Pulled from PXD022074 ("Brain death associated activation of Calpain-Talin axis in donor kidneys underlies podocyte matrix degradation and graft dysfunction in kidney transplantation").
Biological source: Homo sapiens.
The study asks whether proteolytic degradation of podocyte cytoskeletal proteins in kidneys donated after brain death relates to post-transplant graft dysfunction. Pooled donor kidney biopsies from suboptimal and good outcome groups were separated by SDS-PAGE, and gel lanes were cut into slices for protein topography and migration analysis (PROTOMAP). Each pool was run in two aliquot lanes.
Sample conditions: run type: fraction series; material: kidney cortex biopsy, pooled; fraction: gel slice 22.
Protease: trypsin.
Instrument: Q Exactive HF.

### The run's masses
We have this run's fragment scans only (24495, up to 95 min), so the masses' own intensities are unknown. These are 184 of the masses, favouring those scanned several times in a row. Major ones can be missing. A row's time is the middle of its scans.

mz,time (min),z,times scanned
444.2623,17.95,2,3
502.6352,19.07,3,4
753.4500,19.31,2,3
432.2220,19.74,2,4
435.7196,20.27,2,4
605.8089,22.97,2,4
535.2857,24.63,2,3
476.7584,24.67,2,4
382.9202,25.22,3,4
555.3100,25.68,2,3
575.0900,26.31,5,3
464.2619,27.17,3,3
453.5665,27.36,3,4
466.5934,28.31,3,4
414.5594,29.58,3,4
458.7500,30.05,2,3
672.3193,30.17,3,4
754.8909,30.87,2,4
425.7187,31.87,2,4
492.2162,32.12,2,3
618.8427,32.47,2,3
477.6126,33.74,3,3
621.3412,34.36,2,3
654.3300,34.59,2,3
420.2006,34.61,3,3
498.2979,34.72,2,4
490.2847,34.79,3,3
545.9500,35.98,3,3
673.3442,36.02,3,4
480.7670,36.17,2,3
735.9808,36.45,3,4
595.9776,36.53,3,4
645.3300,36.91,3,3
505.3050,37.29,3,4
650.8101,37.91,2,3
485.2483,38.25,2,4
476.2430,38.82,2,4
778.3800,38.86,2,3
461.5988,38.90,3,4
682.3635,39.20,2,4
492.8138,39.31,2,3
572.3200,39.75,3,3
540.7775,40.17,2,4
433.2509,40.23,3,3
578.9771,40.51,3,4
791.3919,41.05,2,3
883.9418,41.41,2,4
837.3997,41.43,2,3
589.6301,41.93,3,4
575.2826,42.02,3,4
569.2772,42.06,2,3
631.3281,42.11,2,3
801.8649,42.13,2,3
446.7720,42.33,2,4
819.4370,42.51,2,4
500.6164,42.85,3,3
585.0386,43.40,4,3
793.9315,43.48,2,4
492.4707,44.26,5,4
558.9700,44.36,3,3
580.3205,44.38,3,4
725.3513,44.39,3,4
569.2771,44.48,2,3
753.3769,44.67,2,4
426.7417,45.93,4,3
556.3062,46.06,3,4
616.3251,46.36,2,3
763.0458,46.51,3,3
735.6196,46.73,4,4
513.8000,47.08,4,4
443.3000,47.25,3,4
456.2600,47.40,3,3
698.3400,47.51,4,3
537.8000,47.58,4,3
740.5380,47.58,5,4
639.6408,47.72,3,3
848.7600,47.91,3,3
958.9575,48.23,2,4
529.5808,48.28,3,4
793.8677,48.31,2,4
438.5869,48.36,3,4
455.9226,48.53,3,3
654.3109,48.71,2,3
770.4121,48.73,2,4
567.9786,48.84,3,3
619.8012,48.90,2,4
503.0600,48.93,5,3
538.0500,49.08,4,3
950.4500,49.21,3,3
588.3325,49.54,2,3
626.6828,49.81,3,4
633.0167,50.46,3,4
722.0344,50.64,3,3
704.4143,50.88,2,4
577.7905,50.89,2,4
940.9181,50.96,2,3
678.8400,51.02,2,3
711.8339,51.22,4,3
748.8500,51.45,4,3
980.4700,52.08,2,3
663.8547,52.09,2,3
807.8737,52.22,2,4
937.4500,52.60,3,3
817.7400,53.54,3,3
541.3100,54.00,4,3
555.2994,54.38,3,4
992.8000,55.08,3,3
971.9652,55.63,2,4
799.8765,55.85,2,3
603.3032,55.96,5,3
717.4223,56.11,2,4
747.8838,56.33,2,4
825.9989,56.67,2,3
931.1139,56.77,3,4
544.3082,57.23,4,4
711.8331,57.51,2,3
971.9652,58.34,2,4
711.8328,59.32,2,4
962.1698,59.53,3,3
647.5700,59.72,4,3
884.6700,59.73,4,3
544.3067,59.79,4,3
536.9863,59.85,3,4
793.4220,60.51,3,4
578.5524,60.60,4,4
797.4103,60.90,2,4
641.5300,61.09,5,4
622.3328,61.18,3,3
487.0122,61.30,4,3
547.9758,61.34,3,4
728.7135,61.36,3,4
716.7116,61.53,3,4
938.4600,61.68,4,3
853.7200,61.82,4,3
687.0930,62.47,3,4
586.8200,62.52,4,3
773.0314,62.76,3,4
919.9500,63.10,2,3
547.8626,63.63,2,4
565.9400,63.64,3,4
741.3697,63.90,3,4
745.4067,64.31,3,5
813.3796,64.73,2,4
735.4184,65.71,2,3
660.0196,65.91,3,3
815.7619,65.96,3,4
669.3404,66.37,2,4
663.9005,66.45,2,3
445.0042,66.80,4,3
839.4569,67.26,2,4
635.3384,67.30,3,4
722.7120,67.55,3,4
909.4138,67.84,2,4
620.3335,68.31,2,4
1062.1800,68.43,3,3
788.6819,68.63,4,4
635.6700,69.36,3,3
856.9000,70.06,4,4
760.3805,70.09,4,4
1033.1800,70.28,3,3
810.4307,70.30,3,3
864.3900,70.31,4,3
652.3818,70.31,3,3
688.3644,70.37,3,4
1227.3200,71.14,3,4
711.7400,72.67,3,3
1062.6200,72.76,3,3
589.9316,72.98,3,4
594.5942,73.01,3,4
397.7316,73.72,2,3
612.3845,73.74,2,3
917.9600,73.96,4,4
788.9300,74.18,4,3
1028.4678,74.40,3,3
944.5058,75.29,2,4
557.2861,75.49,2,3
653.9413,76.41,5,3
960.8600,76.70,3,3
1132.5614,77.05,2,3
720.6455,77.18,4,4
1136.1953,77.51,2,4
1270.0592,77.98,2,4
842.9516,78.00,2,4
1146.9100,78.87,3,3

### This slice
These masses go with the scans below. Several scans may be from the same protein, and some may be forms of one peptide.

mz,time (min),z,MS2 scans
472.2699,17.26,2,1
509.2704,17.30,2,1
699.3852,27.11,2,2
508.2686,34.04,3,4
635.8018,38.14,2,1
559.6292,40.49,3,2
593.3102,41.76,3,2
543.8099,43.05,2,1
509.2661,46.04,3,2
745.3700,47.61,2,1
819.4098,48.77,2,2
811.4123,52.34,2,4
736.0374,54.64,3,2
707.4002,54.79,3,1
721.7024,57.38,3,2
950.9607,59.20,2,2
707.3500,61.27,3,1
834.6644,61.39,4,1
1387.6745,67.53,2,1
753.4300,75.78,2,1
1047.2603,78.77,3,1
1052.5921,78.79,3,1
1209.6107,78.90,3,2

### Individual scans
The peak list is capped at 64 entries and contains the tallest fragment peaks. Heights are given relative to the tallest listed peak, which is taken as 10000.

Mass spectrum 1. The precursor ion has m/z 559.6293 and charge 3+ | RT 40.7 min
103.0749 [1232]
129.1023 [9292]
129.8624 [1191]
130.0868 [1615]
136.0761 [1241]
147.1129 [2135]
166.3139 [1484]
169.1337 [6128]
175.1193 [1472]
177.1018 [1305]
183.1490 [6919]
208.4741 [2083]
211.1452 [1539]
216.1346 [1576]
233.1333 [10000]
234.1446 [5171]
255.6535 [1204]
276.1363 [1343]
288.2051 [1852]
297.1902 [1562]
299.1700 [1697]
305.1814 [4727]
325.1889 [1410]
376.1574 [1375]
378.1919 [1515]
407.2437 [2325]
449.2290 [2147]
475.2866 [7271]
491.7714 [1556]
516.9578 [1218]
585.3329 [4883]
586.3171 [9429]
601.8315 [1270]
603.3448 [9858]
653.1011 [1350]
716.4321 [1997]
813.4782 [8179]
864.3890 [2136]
Peptide call: M[+15.9949]LDM[+15.9949]KVNPIQGLASK
Assignment confidence: 99%
Protein: Cytochrome c oxidase subunit 4 isoform 1, mitochondrial (COX4I1, P13073)
Marked peaks: 129.1023 -> y(1)-H2O, 130.0868 -> y(1)-NH3, 147.1129 -> y(1), 183.1490 -> internal-PI-CO, 211.1452 -> internal-PI, 216.1346 -> y(2)-H2O, 233.1333 -> a(2), 234.1446 -> y(2), 276.1363 -> internal-M[+15.9949]K, 299.1700 -> internal-IQG, 305.1814 -> y(3), 325.1889 -> internal-NPI, 376.1574 -> b(3), 407.2437 -> y(8)^2+, 475.2866 -> y(5), 585.3329 -> y(6)-H2O, 586.3171 -> y(6)-NH3, 603.3448 -> y(6), 716.4321 -> y(7), 813.4782 -> y(8), 864.3890 -> b(7)

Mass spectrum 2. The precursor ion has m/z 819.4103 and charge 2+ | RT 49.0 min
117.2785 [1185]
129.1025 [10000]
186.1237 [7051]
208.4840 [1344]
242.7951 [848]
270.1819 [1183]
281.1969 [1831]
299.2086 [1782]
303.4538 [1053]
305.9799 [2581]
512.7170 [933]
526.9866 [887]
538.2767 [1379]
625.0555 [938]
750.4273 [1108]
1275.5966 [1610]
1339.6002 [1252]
Peptide call: GKIEEDSEVLMM[+15.9949]IK
Assignment confidence: 50%
Competing matches: GKIEEDSEVLM[+15.9949]MIK - 40%
Protein: Protein CutA (CUTA, O60888)
Marked peaks for the first candidate: 129.1025 -> y(1)-H2O, 186.1237 -> b(2), 281.1969 -> b(3)-H2O, 299.2086 -> b(3), 538.2767 -> y(4), 750.4273 -> y(6), 1339.6002 -> y(11)

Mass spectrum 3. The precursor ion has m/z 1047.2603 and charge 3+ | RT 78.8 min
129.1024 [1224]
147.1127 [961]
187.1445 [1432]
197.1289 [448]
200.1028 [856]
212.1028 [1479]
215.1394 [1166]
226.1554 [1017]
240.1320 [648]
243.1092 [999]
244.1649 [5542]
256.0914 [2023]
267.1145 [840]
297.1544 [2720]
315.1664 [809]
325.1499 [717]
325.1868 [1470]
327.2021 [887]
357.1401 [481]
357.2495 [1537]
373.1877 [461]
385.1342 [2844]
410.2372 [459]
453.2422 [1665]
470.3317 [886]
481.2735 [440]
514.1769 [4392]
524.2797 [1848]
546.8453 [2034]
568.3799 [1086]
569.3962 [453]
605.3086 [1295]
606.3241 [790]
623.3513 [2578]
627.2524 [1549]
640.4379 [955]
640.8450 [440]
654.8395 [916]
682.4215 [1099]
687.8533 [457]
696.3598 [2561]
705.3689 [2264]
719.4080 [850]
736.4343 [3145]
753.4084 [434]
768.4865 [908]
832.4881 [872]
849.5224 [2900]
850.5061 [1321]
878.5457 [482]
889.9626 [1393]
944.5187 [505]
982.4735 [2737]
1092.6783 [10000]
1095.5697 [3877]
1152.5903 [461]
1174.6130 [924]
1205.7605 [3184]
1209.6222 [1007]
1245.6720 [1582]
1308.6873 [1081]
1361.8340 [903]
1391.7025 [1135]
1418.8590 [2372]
Peptide call: [+26.0157]-NDEELNKLLGGVTIAQGGVLPNIQAVLLPK
Assignment confidence: 90%
Protein: Histone H2A type 2-B (H2AC21, Q8IUE6) (or a close relative)
Marked peaks: 129.1024 -> y(1)-H2O, 147.1127 -> y(1), 187.1445 -> internal-TI-CO, 197.1289 -> internal-TI-H2O, 200.1028 -> internal-AQ, 212.1028 -> internal-PN, 215.1394 -> internal-TI, 226.1554 -> y(2)-H2O, 243.1092 -> internal-QGG, 244.1649 -> y(2), 256.0914 -> b(2), 315.1664 -> internal-GGVT, 325.1868 -> internal-LPN, 327.2021 -> internal-LGGV, 357.1401 -> a(3), 357.2495 -> y(3), 385.1342 -> b(3), 453.2422 -> internal-PNIQ, 470.3317 -> y(4), 514.1769 -> b(4), 524.2797 -> internal-PNIQA, 546.8453 -> y(10)^2+, 569.3962 -> y(5), 605.3086 -> b(11)^2+, 623.3513 -> internal-PNIQAV, 627.2524 -> b(5), 640.4379 -> y(6), 654.8395 -> b(12)^2+, 696.3598 -> b(13)-H2O^2+, 705.3689 -> b(13)^2+, 753.4084 -> b(14)-NH3^2+, 768.4865 -> y(7), 889.9626 -> b(17)^2+, 982.4735 -> b(8), 1092.6783 -> y(10), 1095.5697 -> b(9), 1152.5903 -> b(10), 1205.7605 -> y(11), 1209.6222 -> b(11), 1308.6873 -> b(12), 1361.8340 -> y(13), 1391.7025 -> b(13)-H2O, 1418.8590 -> y(14)

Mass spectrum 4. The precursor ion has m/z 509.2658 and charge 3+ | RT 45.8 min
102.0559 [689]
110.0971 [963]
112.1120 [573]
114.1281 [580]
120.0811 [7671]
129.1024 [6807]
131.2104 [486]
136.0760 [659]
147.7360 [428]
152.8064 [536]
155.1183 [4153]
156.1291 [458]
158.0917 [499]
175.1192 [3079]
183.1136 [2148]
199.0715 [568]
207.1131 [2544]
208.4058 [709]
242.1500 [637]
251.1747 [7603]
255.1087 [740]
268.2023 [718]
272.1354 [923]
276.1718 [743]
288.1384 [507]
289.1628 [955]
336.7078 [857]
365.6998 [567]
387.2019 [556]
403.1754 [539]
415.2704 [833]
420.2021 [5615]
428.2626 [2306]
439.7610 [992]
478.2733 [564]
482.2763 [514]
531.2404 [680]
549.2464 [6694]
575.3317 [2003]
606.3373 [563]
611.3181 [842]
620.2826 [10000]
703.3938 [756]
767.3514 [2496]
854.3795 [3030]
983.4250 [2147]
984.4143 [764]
Peptide call: [+26.0157]-IKFKESFAEMNR
Assignment confidence: 85%
Protein: Cytochrome c oxidase subunit 4 isoform 1, mitochondrial (COX4I1, P13073)
Marked peaks: 102.0559 -> immonium E, 112.1120 -> a(1), 120.0811 -> immonium F, 158.0917 -> y(1)-NH3, 175.1192 -> y(1), 251.1747 -> b(2)-NH3, 268.2023 -> b(2), 272.1354 -> y(2)-NH3, 276.1718 -> internal-KF, 289.1628 -> y(2), 336.7078 -> b(5)^2+, 403.1754 -> y(3)-NH3, 415.2704 -> b(3), 420.2021 -> y(3), 531.2404 -> y(4)-H2O, 549.2464 -> y(4), 620.2826 -> y(5), 767.3514 -> y(6), 854.3795 -> y(7), 983.4250 -> y(8)

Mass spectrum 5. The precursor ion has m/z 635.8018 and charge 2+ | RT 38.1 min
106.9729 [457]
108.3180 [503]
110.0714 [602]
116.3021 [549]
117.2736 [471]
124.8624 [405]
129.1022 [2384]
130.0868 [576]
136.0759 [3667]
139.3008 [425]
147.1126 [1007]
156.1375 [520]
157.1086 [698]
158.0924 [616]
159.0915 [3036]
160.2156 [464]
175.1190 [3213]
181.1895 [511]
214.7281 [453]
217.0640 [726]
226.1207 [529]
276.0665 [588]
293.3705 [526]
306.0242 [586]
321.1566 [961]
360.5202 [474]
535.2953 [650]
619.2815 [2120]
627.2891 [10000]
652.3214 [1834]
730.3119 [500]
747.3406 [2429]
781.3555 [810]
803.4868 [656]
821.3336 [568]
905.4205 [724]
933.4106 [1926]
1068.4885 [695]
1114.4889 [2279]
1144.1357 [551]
Peptide call: RGFEEQWYR
Assignment confidence: 99%
Protein: Beta-glucuronidase (GUSB, P08236)
Marked peaks: 136.0759 -> immonium Y, 157.1086 -> y(1)-H2O, 158.0924 -> y(1)-NH3, 159.0915 -> immonium W, 175.1190 -> y(1), 321.1566 -> y(2)-NH3, 619.2815 -> b(5), 627.2891 -> precursor-NH3^2+, 652.3214 -> y(4), 730.3119 -> b(6)-NH3, 747.3406 -> b(6), 781.3555 -> y(5), 905.4205 -> a(7), 933.4106 -> b(7), 1114.4889 -> y(8)

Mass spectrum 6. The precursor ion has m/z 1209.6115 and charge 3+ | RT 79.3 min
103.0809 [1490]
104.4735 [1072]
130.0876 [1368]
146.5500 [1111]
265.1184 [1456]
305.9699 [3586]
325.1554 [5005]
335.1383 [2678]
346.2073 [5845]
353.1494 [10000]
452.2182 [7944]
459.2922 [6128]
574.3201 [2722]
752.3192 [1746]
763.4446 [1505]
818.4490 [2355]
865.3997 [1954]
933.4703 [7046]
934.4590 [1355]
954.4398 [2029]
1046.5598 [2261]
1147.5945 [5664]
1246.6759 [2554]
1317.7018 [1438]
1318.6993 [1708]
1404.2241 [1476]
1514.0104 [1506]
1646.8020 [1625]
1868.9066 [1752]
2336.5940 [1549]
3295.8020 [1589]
Peptide call: [+42.0106]-YFVSSGSIAVNADSSVQLLAEEAVTLDMLDLGAAK
Assignment confidence: 40%
Protein: ATP synthase F(1) complex subunit delta, mitochondrial (ATP5F1D, P30049), if the peptide is right
Marked peaks: 130.0876 -> y(1)-NH3, 325.1554 -> a(2), 335.1383 -> b(2)-H2O, 346.2073 -> y(4), 353.1494 -> b(2), 452.2182 -> b(3), 459.2922 -> y(5), 574.3201 -> y(6), 752.3192 -> b(7)-H2O, 818.4490 -> y(8), 865.3997 -> b(8)-H2O, 933.4703 -> y(9), 954.4398 -> b(9), 1046.5598 -> y(10), 1147.5945 -> y(11), 1246.6759 -> y(12), 1317.7018 -> y(13), 1318.6993 -> y(13) M+1, 1646.8020 -> y(16)

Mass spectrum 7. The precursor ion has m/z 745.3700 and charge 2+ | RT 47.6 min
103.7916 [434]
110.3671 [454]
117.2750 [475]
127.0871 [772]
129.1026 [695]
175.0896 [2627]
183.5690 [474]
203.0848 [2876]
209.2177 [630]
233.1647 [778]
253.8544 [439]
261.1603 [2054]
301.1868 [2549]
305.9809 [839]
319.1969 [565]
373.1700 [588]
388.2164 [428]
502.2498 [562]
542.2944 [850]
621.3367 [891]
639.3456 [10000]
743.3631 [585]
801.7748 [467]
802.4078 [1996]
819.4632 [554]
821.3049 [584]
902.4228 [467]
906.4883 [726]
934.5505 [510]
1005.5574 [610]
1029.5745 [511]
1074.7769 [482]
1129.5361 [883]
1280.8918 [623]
Peptide call: AMLDSGIYPPGSPGK
Assignment confidence: 90%
Protein: SNARE-associated protein Snapin (SNAPIN, O95295)
Marked peaks: 129.1026 -> y(1)-H2O, 175.0896 -> a(2), 203.0848 -> b(2), 301.1868 -> y(3), 373.1700 -> internal-LDSG, 388.2164 -> y(4), 542.2944 -> y(6), 621.3367 -> y(7)-H2O, 639.3456 -> y(7), 802.4078 -> y(8)

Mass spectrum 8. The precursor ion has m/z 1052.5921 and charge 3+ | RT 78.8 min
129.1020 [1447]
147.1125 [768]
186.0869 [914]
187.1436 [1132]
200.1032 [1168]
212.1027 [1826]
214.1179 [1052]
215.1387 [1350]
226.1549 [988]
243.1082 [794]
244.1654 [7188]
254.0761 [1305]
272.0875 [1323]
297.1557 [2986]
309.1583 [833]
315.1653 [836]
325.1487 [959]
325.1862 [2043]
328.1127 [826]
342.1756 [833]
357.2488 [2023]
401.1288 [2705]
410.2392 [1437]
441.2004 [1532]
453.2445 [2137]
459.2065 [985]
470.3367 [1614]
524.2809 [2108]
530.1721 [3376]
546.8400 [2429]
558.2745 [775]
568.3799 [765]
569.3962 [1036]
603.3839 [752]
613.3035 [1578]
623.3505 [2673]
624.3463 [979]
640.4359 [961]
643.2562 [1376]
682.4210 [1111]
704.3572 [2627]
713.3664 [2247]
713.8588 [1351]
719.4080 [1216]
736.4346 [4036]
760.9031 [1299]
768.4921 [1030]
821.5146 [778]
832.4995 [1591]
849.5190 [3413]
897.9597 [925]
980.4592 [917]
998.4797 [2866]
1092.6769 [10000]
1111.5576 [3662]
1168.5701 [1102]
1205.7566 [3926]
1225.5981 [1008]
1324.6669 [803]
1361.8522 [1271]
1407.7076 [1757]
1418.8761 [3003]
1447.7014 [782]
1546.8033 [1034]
Against scan 3, this peptide measures about 16.00 Da heavier. Recurring here: scan 3's y(5), y(6), y(7), y(10), y(10)^2+, y(11), y(13) and y(14). Shifted by that mass: scan 3's b(2) to 272.0875, b(3) to 401.1288, b(4) to 530.1721, b(5) to 643.2562, b(8) to 998.4797.
Peptide call: [+42.0106]-NDEELNKLLGGVTIAQGGVLPNIQAVLLPK
Assignment confidence: 85%
Protein: Histone H2A type 2-B (H2AC21, Q8IUE6) (or a close relative)
Marked peaks: 129.1020 -> y(1)-H2O, 147.1125 -> y(1), 186.0869 -> internal-QG, 187.1436 -> internal-TI-CO, 200.1032 -> internal-AQ, 212.1027 -> internal-PN, 214.1179 -> internal-GGV, 215.1387 -> internal-TI, 226.1549 -> y(2)-H2O, 243.1082 -> internal-QGG, 244.1654 -> y(2), 254.0761 -> b(2)-H2O, 272.0875 -> b(2), 315.1653 -> internal-GGVT, 325.1862 -> internal-LPN, 342.1756 -> internal-QGGV, 357.2488 -> y(3), 401.1288 -> b(3), 453.2445 -> internal-PNIQ, 470.3367 -> y(4), 524.2809 -> internal-PNIQA, 530.1721 -> b(4), 546.8400 -> y(10)^2+, 569.3962 -> y(5), 603.3839 -> y(11)^2+, 613.3035 -> b(11)^2+, 623.3505 -> internal-PNIQAV, 640.4359 -> y(6), 643.2562 -> b(5), 704.3572 -> b(13)-H2O^2+, 713.3664 -> b(13)^2+, 760.9031 -> b(14)-H2O^2+, 768.4921 -> y(7), 897.9597 -> b(17)^2+, 980.4592 -> b(8)-H2O, 998.4797 -> b(8), 1092.6769 -> y(10), 1111.5576 -> b(9), 1168.5701 -> b(10), 1205.7566 -> y(11), 1225.5981 -> b(11), 1324.6669 -> b(12), 1361.8522 -> y(13), 1407.7076 -> b(13)-H2O, 1418.8761 -> y(14)

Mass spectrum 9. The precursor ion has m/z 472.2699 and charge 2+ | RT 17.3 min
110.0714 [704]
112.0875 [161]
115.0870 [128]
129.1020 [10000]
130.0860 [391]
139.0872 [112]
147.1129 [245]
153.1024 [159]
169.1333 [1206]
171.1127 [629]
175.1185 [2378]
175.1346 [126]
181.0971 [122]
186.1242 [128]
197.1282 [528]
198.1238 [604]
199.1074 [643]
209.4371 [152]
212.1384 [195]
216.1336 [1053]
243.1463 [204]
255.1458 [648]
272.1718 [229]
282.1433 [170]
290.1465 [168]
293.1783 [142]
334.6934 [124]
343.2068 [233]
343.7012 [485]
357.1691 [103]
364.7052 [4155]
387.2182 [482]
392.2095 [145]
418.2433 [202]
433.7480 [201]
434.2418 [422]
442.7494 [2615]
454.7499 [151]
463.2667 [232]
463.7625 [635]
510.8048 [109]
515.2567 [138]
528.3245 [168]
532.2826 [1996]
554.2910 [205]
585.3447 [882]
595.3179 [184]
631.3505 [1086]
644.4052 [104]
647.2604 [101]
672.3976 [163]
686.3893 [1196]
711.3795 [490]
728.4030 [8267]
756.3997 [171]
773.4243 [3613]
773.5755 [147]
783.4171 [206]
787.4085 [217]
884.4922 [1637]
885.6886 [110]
Peptide call: SKPVNKDR
Assignment confidence: 99%
Protein: Small nuclear ribonucleoprotein Sm D2 (SNRPD2, P62316)
Marked peaks: 112.0875 -> immonium R-NH3, 169.1333 -> internal-PV-CO, 175.1185 -> y(1), 197.1282 -> internal-PV, 198.1238 -> b(2)-H2O, 199.1074 -> b(2)-NH3, 216.1336 -> b(2), 243.1463 -> internal-NK, 290.1465 -> y(2), 364.7052 -> y(6)^2+, 418.2433 -> y(3), 463.2667 -> precursor-H2O^2+, 515.2567 -> y(4)-NH3, 532.2826 -> y(4), 554.2910 -> internal-PVNKD, 631.3505 -> y(5), 711.3795 -> y(6)-NH3, 728.4030 -> y(6)

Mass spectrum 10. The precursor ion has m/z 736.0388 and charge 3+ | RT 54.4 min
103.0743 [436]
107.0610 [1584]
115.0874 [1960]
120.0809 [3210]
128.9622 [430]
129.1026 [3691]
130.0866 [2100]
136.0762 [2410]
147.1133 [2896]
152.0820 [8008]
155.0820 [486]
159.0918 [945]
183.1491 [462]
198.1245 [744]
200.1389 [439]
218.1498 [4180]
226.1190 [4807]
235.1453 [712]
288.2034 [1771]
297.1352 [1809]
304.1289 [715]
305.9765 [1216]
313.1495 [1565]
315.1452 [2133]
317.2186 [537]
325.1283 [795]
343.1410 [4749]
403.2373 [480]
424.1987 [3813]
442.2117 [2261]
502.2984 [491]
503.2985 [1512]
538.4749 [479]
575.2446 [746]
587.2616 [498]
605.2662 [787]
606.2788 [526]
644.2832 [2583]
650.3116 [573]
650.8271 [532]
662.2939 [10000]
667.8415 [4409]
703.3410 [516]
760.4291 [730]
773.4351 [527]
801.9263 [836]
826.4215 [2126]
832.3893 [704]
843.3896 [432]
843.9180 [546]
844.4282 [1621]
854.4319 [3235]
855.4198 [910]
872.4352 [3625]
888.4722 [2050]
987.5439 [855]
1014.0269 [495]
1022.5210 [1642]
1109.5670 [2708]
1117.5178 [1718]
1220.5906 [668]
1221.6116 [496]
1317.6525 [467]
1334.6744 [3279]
Peptide call: [+42.0106]-HYVYGPLPQSFDKEWVAK
Assignment confidence: 85%
Protein: Cytochrome c oxidase subunit 4 isoform 1, mitochondrial (COX4I1, P13073)
Marked peaks: 120.0809 -> immonium F, 129.1026 -> y(1)-H2O, 130.0866 -> y(1)-NH3, 136.0762 -> immonium Y, 147.1133 -> y(1), 152.0820 -> a(1), 155.0820 -> internal-GP, 159.0918 -> immonium W, 198.1245 -> internal-PQ-CO, 200.1389 -> y(2)-H2O, 218.1498 -> y(2), 226.1190 -> internal-PQ, 313.1495 -> internal-PQS, 315.1452 -> a(2), 317.2186 -> y(3), 325.1283 -> b(2)-H2O, 343.1410 -> b(2), 424.1987 -> b(3)-H2O, 442.2117 -> b(3), 503.2985 -> y(4), 575.2446 -> internal-PQSFD, 587.2616 -> b(4)-H2O, 605.2662 -> b(4), 644.2832 -> b(5)-H2O, 662.2939 -> b(5), 667.8415 -> y(11)^2+, 703.3410 -> internal-PQSFDK, 760.4291 -> y(6), 843.3896 -> b(14)-H2O^2+, 854.4319 -> b(7)-H2O, 872.4352 -> b(7), 1014.0269 -> y(17)^2+, 1022.5210 -> y(8), 1109.5670 -> y(9), 1220.5906 -> y(10)-NH3, 1317.6525 -> y(11)-NH3, 1334.6744 -> y(11)

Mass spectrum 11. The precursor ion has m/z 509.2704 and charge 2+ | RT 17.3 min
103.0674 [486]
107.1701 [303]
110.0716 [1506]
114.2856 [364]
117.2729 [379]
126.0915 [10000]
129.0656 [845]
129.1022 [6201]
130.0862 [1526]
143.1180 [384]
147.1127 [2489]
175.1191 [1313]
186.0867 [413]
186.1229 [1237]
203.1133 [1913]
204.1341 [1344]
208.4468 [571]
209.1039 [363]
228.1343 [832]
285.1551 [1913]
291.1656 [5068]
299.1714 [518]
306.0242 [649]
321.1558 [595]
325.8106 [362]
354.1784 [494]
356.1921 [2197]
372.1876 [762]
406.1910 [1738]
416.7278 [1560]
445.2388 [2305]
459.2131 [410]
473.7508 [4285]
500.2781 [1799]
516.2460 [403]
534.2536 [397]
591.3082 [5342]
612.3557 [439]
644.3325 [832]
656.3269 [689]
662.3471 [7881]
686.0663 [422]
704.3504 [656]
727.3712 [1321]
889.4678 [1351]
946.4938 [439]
Peptide call: AGGK[+42.0106]AGKDSGK
Assignment confidence: 99%
Protein: Histone H2A.Z (H2AZ1, P0C0S5) (or a close relative)
Marked peaks: 126.0915 -> immonium K(ac)-NH3, 129.0656 -> b(2), 129.1022 -> y(1)-H2O, 130.0862 -> y(1)-NH3, 143.1180 -> immonium K(ac), 147.1127 -> y(1), 186.0867 -> b(3), 186.1229 -> y(2)-H2O, 204.1341 -> y(2), 228.1343 -> internal-GK[+42.0106], 285.1551 -> internal-GGK[+42.0106], 291.1656 -> y(3), 299.1714 -> internal-GK[+42.0106]A, 356.1921 -> b(4), 372.1876 -> internal-AGKD, 406.1910 -> y(4), 416.7278 -> y(8)^2+, 445.2388 -> y(9)^2+, 473.7508 -> y(10)^2+, 591.3082 -> y(6), 644.3325 -> y(7)-H2O, 662.3471 -> y(7), 727.3712 -> b(8), 889.4678 -> y(9), 946.4938 -> y(10)

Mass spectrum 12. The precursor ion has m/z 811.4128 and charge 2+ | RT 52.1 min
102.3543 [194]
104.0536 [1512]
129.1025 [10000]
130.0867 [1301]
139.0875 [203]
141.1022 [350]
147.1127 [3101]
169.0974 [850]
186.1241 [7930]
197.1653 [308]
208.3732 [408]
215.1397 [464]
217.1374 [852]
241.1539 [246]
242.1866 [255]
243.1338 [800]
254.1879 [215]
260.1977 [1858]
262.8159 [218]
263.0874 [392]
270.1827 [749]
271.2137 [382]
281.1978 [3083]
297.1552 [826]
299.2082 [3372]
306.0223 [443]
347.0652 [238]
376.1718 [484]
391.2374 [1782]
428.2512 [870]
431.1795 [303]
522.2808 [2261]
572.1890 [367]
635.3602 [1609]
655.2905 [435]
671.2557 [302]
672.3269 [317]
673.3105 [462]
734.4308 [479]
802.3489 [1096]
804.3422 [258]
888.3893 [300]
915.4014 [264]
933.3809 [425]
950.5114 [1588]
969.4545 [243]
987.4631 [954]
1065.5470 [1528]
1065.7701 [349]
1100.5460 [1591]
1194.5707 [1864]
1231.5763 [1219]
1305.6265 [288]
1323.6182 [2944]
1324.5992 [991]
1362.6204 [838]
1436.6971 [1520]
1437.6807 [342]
Peptide call: GKIEEDSEVLMMIK
Assignment confidence: 99%
Protein: Protein CutA (CUTA, O60888)
Marked peaks: 104.0536 -> immonium M, 129.1025 -> y(1)-H2O, 130.0867 -> y(1)-NH3, 147.1127 -> y(1), 169.0974 -> b(2)-NH3, 186.1241 -> b(2), 215.1397 -> internal-IE-CO, 242.1866 -> y(2)-H2O, 243.1338 -> internal-IE, 260.1977 -> y(2), 263.0874 -> internal-MM, 271.2137 -> a(3), 281.1978 -> b(3)-H2O, 299.2082 -> b(3), 376.1718 -> internal-LMM, 391.2374 -> y(3), 428.2512 -> b(4), 431.1795 -> internal-DSEV, 522.2808 -> y(4), 635.3602 -> y(5), 655.2905 -> b(6)-NH3, 672.3269 -> b(6), 673.3105 -> b(12)-NH3^2+, 734.4308 -> y(6), 888.3893 -> b(8), 950.5114 -> y(8), 969.4545 -> b(9)-H2O, 987.4631 -> b(9), 1065.5470 -> y(9), 1100.5460 -> b(10), 1194.5707 -> y(10), 1231.5763 -> b(11), 1305.6265 -> y(11)-H2O, 1323.6182 -> y(11), 1362.6204 -> b(12), 1436.6971 -> y(12)

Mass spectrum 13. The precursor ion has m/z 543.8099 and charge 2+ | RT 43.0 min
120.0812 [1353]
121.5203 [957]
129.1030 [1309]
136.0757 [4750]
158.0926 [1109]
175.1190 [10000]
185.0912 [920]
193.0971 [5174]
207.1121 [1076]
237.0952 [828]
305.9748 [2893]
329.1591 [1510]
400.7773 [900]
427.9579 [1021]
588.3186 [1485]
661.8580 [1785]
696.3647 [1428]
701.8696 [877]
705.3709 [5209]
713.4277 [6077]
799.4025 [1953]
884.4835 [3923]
Peptide call: not identified

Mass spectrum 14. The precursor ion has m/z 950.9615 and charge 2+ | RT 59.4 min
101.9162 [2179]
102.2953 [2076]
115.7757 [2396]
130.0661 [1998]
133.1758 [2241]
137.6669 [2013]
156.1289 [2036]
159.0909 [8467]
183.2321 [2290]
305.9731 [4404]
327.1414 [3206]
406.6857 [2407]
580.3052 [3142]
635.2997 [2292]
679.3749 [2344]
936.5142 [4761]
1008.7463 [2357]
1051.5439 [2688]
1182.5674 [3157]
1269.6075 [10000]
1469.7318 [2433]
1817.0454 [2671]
Peptide call: ASWSSLSMDEKVELYR
Assignment confidence: 90%
Protein: Cytochrome c oxidase subunit 4 isoform 1, mitochondrial (COX4I1, P13073)
Marked peaks: 159.0909 -> immonium W, 327.1414 -> b(3)-H2O, 580.3052 -> y(4), 635.2997 -> y(10)^2+, 679.3749 -> y(5), 936.5142 -> y(7), 1051.5439 -> y(8), 1182.5674 -> y(9), 1269.6075 -> y(10), 1469.7318 -> y(12)

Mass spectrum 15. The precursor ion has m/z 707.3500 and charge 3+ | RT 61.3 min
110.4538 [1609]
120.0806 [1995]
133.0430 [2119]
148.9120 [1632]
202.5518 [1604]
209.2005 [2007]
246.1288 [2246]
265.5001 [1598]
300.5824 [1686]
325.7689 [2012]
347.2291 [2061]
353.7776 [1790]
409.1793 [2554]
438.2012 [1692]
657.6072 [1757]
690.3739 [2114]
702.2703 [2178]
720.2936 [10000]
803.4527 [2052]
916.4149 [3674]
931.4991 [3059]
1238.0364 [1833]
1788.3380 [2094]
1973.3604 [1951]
Peptide call: FGRDEDPVC[+57.0215]LQLDDILSK
Assignment confidence: 90%
Protein: Thioredoxin-like protein 4B (TXNL4B, Q9NX01)
Marked peaks: 120.0806 -> immonium F, 133.0430 -> immonium C(cam), 347.2291 -> y(3), 409.1793 -> b(7)^2+, 690.3739 -> y(6), 720.2936 -> b(6), 803.4527 -> y(7), 916.4149 -> b(8), 931.4991 -> y(8)

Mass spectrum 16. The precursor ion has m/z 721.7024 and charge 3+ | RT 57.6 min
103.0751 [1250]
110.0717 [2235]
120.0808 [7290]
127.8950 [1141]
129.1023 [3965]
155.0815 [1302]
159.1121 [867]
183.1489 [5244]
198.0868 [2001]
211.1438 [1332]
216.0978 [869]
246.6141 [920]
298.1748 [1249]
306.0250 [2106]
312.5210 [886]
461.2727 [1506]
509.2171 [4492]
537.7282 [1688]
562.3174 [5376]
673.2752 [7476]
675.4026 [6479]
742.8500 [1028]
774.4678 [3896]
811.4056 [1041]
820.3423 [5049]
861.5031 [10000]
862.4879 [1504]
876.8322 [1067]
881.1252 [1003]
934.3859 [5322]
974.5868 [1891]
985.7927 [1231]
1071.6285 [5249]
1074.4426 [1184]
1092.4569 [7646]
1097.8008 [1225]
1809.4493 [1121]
Peptide call: REEEEFNTGPLSVLTQSVK
Assignment confidence: 99%
Protein: Small nuclear ribonucleoprotein Sm D2 (SNRPD2, P62316)
Marked peaks: 120.0808 -> immonium F, 129.1023 -> y(1)-H2O, 155.0815 -> internal-GP, 183.1489 -> internal-PL-CO, 198.0868 -> internal-NT-H2O, 211.1438 -> internal-PL, 216.0978 -> internal-NT, 298.1748 -> internal-PLS, 461.2727 -> y(4), 509.2171 -> b(8)-H2O^2+, 537.7282 -> b(9)-H2O^2+, 562.3174 -> y(5), 673.2752 -> b(5), 675.4026 -> y(6), 774.4678 -> y(7), 820.3423 -> b(6), 861.5031 -> y(8), 934.3859 -> b(7), 974.5868 -> y(9), 1071.6285 -> y(10), 1074.4426 -> b(9)-H2O, 1092.4569 -> b(9)

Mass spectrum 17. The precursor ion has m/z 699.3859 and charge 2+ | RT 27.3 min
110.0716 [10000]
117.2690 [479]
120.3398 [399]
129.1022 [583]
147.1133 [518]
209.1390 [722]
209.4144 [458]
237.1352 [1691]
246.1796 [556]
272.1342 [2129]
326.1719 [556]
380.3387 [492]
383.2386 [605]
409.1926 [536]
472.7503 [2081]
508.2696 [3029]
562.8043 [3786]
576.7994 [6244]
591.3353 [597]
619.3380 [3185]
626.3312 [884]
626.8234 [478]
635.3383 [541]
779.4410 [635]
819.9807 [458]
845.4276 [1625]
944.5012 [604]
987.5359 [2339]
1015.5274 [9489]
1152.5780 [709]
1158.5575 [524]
Peptide call: RDHPLPEVAHVK
Assignment confidence: 99%
Protein: Cytochrome c oxidase subunit 4 isoform 1, mitochondrial (COX4I1, P13073)
Marked peaks: 110.0716 -> immonium H, 129.1022 -> y(1)-H2O, 147.1133 -> y(1), 209.1390 -> internal-HV-CO, 237.1352 -> internal-HV, 246.1796 -> y(2), 272.1342 -> b(2), 326.1719 -> internal-PEV, 383.2386 -> y(3), 409.1926 -> b(3), 472.7503 -> b(8)^2+, 508.2696 -> b(9)^2+, 576.7994 -> b(10)^2+, 591.3353 -> a(5), 619.3380 -> b(5), 626.3312 -> b(11)^2+, 779.4410 -> y(7), 845.4276 -> b(7), 944.5012 -> b(8), 987.5359 -> a(9), 1015.5274 -> b(9), 1152.5780 -> b(10)

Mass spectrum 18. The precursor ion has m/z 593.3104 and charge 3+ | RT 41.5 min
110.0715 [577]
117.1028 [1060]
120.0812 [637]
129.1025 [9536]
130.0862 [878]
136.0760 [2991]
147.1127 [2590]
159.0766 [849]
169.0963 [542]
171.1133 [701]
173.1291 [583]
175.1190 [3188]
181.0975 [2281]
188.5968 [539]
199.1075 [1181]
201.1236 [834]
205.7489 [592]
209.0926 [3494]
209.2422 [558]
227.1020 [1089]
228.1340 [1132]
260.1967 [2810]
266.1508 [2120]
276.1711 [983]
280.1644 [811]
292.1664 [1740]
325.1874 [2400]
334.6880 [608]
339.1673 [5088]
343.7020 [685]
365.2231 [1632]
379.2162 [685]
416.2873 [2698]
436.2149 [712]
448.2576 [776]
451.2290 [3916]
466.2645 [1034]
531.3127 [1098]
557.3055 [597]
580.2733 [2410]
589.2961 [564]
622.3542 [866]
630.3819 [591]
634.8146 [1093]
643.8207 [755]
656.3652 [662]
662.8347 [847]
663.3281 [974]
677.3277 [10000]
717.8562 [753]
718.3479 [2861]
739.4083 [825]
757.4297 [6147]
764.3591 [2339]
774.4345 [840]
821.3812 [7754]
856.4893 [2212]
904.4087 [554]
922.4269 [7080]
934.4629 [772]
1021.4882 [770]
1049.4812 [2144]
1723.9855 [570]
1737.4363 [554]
Peptide call: YKVTPPAVTGSPEFER
Assignment confidence: 99%
Protein: Microsomal glutathione S-transferase 2 (MGST2, Q99735)
Marked peaks: 120.0812 -> immonium F, 136.0760 -> immonium Y, 159.0766 -> internal-TG, 169.0963 -> internal-PA, 171.1133 -> internal-AV, 173.1291 -> internal-VT-CO, 175.1190 -> y(1), 181.0975 -> internal-TP-H2O, 199.1075 -> internal-TP, 201.1236 -> internal-VT, 209.0926 -> internal-PE-H2O, 227.1020 -> internal-PE, 266.1508 -> internal-PPA, 292.1664 -> b(2), 334.6880 -> b(6)-H2O^2+, 339.1673 -> y(5)^2+, 343.7020 -> b(6)^2+, 379.2162 -> b(7)^2+, 451.2290 -> y(3), 466.2645 -> internal-PPAVT, 580.2733 -> y(4), 634.8146 -> y(12)-H2O^2+, 643.8207 -> y(12)^2+, 677.3277 -> y(5), 739.4083 -> b(7)-H2O, 757.4297 -> b(7), 764.3591 -> y(6), 821.3812 -> y(7), 856.4893 -> b(8), 904.4087 -> y(8)-H2O, 922.4269 -> y(8), 1021.4882 -> y(9)

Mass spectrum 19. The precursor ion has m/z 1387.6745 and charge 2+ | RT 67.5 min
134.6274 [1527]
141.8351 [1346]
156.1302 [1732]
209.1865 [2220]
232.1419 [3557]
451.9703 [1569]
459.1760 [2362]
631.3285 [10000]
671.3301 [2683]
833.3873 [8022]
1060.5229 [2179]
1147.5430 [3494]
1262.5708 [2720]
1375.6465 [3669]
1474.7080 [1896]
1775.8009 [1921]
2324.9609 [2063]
Peptide call: LVTDQNISENWVIDSGAVSDWNVGR
Assignment confidence: 90%
Protein: a variant or close relative of Low molecular weight phosphotyrosine protein phosphatase (ACP1, P24666)
Marked peaks: 232.1419 -> y(2), 631.3285 -> y(5), 671.3301 -> b(6), 833.3873 -> y(7), 1060.5229 -> y(10), 1147.5430 -> y(11), 1262.5708 -> y(12), 1375.6465 -> y(13), 1474.7080 -> y(14)

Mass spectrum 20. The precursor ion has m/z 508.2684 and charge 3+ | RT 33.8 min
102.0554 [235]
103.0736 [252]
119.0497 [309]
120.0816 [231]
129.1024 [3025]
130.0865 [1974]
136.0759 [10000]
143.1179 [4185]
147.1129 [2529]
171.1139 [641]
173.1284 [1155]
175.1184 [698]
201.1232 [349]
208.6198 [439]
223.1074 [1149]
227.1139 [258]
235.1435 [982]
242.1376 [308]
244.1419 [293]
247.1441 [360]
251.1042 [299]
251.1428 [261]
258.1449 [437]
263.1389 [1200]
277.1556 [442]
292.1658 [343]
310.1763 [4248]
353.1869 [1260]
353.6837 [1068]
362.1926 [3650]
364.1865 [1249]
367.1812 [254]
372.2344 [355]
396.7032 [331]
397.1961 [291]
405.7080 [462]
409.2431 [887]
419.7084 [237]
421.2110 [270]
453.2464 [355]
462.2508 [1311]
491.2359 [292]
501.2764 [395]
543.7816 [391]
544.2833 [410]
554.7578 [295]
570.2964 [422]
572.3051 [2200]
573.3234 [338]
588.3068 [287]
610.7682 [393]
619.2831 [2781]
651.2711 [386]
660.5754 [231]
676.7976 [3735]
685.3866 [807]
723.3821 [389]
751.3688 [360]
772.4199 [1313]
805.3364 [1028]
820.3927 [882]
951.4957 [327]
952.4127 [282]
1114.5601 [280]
Peptide call: SRKESYSIYVYK
Assignment confidence: 99%
Protein: Histone H2B type 1-J (H2BC11, P06899) (or a close relative)
Marked peaks: 102.0554 -> immonium E, 129.1024 -> y(1)-H2O, 130.0865 -> y(1)-NH3, 136.0759 -> immonium Y, 147.1129 -> y(1), 173.1284 -> internal-SI-CO, 201.1232 -> internal-SI, 223.1074 -> internal-SY-CO, 227.1139 -> b(2)-NH3, 235.1435 -> internal-YV-CO, 242.1376 -> b(4)-H2O^2+, 244.1419 -> b(2), 251.1042 -> internal-SY, 251.1428 -> b(4)^2+, 258.1449 -> internal-KE, 263.1389 -> internal-YV, 277.1556 -> internal-IY, 292.1658 -> y(2)-H2O, 310.1763 -> y(2), 364.1865 -> internal-YSI, 367.1812 -> b(6)-H2O^2+, 372.2344 -> b(3), 409.2431 -> y(3), 419.7084 -> b(7)^2+, 501.2764 -> b(4), 570.2964 -> b(5)-H2O, 572.3051 -> y(4), 588.3068 -> b(5), 685.3866 -> y(5), 751.3688 -> b(6), 772.4199 -> y(6), 820.3927 -> b(7)-H2O, 951.4957 -> b(8), 1114.5601 -> b(9)

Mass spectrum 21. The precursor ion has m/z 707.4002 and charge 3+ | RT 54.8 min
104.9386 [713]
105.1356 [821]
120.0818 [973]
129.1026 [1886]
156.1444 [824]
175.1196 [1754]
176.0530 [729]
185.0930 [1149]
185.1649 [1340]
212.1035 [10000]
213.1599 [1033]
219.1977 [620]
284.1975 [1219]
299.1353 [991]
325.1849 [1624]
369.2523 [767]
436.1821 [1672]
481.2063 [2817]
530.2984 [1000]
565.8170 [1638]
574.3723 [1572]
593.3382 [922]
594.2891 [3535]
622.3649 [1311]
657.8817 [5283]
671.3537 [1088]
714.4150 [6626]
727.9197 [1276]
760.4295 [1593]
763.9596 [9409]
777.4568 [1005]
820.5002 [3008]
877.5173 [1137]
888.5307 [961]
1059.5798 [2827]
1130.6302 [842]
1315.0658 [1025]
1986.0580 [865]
Peptide call: [-17.0265]-QASPNIVIALAGNKADLASKR
Assignment confidence: 99%
Protein: Ras-related protein Rab-5C (RAB5C, P51148)
Marked peaks: 175.1196 -> y(1), 185.0930 -> internal-SP, 185.1649 -> internal-IV-CO, 212.1035 -> internal-PN, 213.1599 -> internal-IV, 284.1975 -> internal-VIA, 299.1353 -> internal-SPN, 369.2523 -> internal-IALA, 481.2063 -> b(5), 530.2984 -> y(10)^2+, 565.8170 -> y(11)^2+, 574.3723 -> y(5), 594.2891 -> b(6), 622.3649 -> y(12)^2+, 657.8817 -> y(13)^2+, 714.4150 -> y(14)^2+, 760.4295 -> y(7), 763.9596 -> y(15)^2+, 820.5002 -> y(16)^2+, 877.5173 -> y(17)^2+, 888.5307 -> y(8), 1059.5798 -> y(10), 1130.6302 -> y(11)

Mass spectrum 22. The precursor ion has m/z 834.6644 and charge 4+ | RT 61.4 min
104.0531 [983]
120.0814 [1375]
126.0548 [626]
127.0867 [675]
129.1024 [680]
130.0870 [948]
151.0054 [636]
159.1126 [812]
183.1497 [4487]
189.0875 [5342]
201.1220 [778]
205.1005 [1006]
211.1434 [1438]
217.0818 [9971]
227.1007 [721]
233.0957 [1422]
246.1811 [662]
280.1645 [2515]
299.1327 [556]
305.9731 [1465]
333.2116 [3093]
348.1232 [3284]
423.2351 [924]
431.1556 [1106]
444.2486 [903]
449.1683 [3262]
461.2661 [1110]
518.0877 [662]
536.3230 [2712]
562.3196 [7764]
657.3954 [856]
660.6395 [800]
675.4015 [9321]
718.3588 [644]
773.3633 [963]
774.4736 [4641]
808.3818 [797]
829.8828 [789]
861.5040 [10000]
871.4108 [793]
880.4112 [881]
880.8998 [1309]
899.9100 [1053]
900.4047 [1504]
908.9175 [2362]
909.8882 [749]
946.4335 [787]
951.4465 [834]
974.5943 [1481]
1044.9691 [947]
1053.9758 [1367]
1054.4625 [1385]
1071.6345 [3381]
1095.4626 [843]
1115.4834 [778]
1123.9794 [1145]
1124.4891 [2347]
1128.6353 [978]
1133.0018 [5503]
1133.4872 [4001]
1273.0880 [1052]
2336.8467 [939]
Against scan 16, this peptide measures about 1172.54 Da heavier. Shared peaks include scan 16's y(4), y(5), y(6), y(7), y(8), y(9) and y(10).
Peptide call: SEMTPEELQKREEEEFNTGPLSVLTQSVK
Assignment confidence: 90%
Protein: Small nuclear ribonucleoprotein Sm D2 (SNRPD2, P62316)
Marked peaks: 104.0531 -> immonium M, 120.0814 -> immonium F, 129.1024 -> y(1)-H2O, 130.0870 -> y(1)-NH3, 183.1497 -> internal-PL-CO, 189.0875 -> a(2), 201.1220 -> internal-LS, 205.1005 -> internal-MT-CO, 211.1434 -> internal-PL, 217.0818 -> b(2), 227.1007 -> internal-PE, 233.0957 -> internal-MT, 246.1811 -> y(2), 333.2116 -> y(3), 348.1232 -> b(3), 431.1556 -> b(4)-H2O, 444.2486 -> y(4)-NH3, 449.1683 -> b(4), 461.2661 -> y(4), 536.3230 -> y(10)^2+, 562.3196 -> y(5), 657.3954 -> y(6)-H2O, 675.4015 -> y(6), 774.4736 -> y(7), 861.5040 -> y(8), 974.5943 -> y(9), 1044.9691 -> b(17)-H2O^2+, 1053.9758 -> b(17)^2+, 1071.6345 -> y(10), 1123.9794 -> b(19)-H2O^2+, 1124.4891 -> b(19)-NH3^2+, 1133.0018 -> b(19)^2+, 1273.0880 -> b(22)-NH3^2+

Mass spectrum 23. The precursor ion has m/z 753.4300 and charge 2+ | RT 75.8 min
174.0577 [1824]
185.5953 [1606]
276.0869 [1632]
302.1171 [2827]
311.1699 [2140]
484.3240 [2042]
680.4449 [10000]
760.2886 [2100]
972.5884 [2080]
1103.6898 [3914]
Peptide call: [+42.0106]-MQTPVNIPVPVLR
Assignment confidence: 90%
Protein: Gem-associated protein 7 (GEMIN7, Q9H840)
Marked peaks: 174.0577 -> b(1), 302.1171 -> b(2), 311.1699 -> internal-PVN, 484.3240 -> y(4), 680.4449 -> y(6), 1103.6898 -> y(10)

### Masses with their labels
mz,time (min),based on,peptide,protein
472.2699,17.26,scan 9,SKPVNKDR,SNRPD2
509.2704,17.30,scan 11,AGGK[+42.0106]AGKDSGK,H2AZ1 (or a close relative)
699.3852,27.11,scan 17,RDHPLPEVAHVK,COX4I1
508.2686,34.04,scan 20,SRKESYSIYVYK,H2BC11 (or a close relative)
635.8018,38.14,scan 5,RGFEEQWYR,GUSB
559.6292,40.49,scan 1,M[+15.9949]LDM[+15.9949]KVNPIQGLASK,COX4I1
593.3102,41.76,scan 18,YKVTPPAVTGSPEFER,MGST2
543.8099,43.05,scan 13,unknown,-
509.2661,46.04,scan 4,[+26.0157]-IKFKESFAEMNR,COX4I1
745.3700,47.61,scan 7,AMLDSGIYPPGSPGK,SNAPIN
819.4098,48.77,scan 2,GKIEEDSEVLMM[+15.9949]IK (site uncertain),CUTA
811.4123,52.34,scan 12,GKIEEDSEVLMMIK,CUTA
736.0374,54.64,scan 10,[+42.0106]-HYVYGPLPQSFDKEWVAK,COX4I1
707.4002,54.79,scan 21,[-17.0265]-QASPNIVIALAGNKADLASKR,RAB5C
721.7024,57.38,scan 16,REEEEFNTGPLSVLTQSVK,SNRPD2
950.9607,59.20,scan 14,ASWSSLSMDEKVELYR,COX4I1
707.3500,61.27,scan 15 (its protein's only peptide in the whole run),FGRDEDPVC[+57.0215]LQLDDILSK,TXNL4B (rests on one peptide)
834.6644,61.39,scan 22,SEMTPEELQKREEEEFNTGPLSVLTQSVK,SNRPD2
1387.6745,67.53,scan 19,LVTDQNISENWVIDSGAVSDWNVGR,a variant or close relative of ACP1
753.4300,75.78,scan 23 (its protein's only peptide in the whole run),[+42.0106]-MQTPVNIPVPVLR,GEMIN7 (rests on one peptide)
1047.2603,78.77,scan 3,[+26.0157]-NDEELNKLLGGVTIAQGGVLPNIQAVLLPK,H2AC21 (or a close relative)
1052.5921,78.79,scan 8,[+42.0106]-NDEELNKLLGGVTIAQGGVLPNIQAVLLPK,H2AC21 (or a close relative)
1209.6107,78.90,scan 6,[+42.0106]-YFVSSGSIAVNADSSVQLLAEEAVTLDMLDLGAAK (only a guess),"ATP5F1D, if the peptide is right"

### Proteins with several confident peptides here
- Scans 1, 4, 10, 14 and 17: 5 peptides of Cytochrome c oxidase subunit 4 isoform 1, mitochondrial (COX4I1, P13073). These scans cover residues 42-53, 68-95, 123-140 and 145-159 of its 169 residues.
- Scans 9, 16 and 22: 3 peptides of Small nuclear ribonucleoprotein Sm D2 (SNRPD2, P62316). These scans cover residues 9-37 and 87-94 of its 118 residues.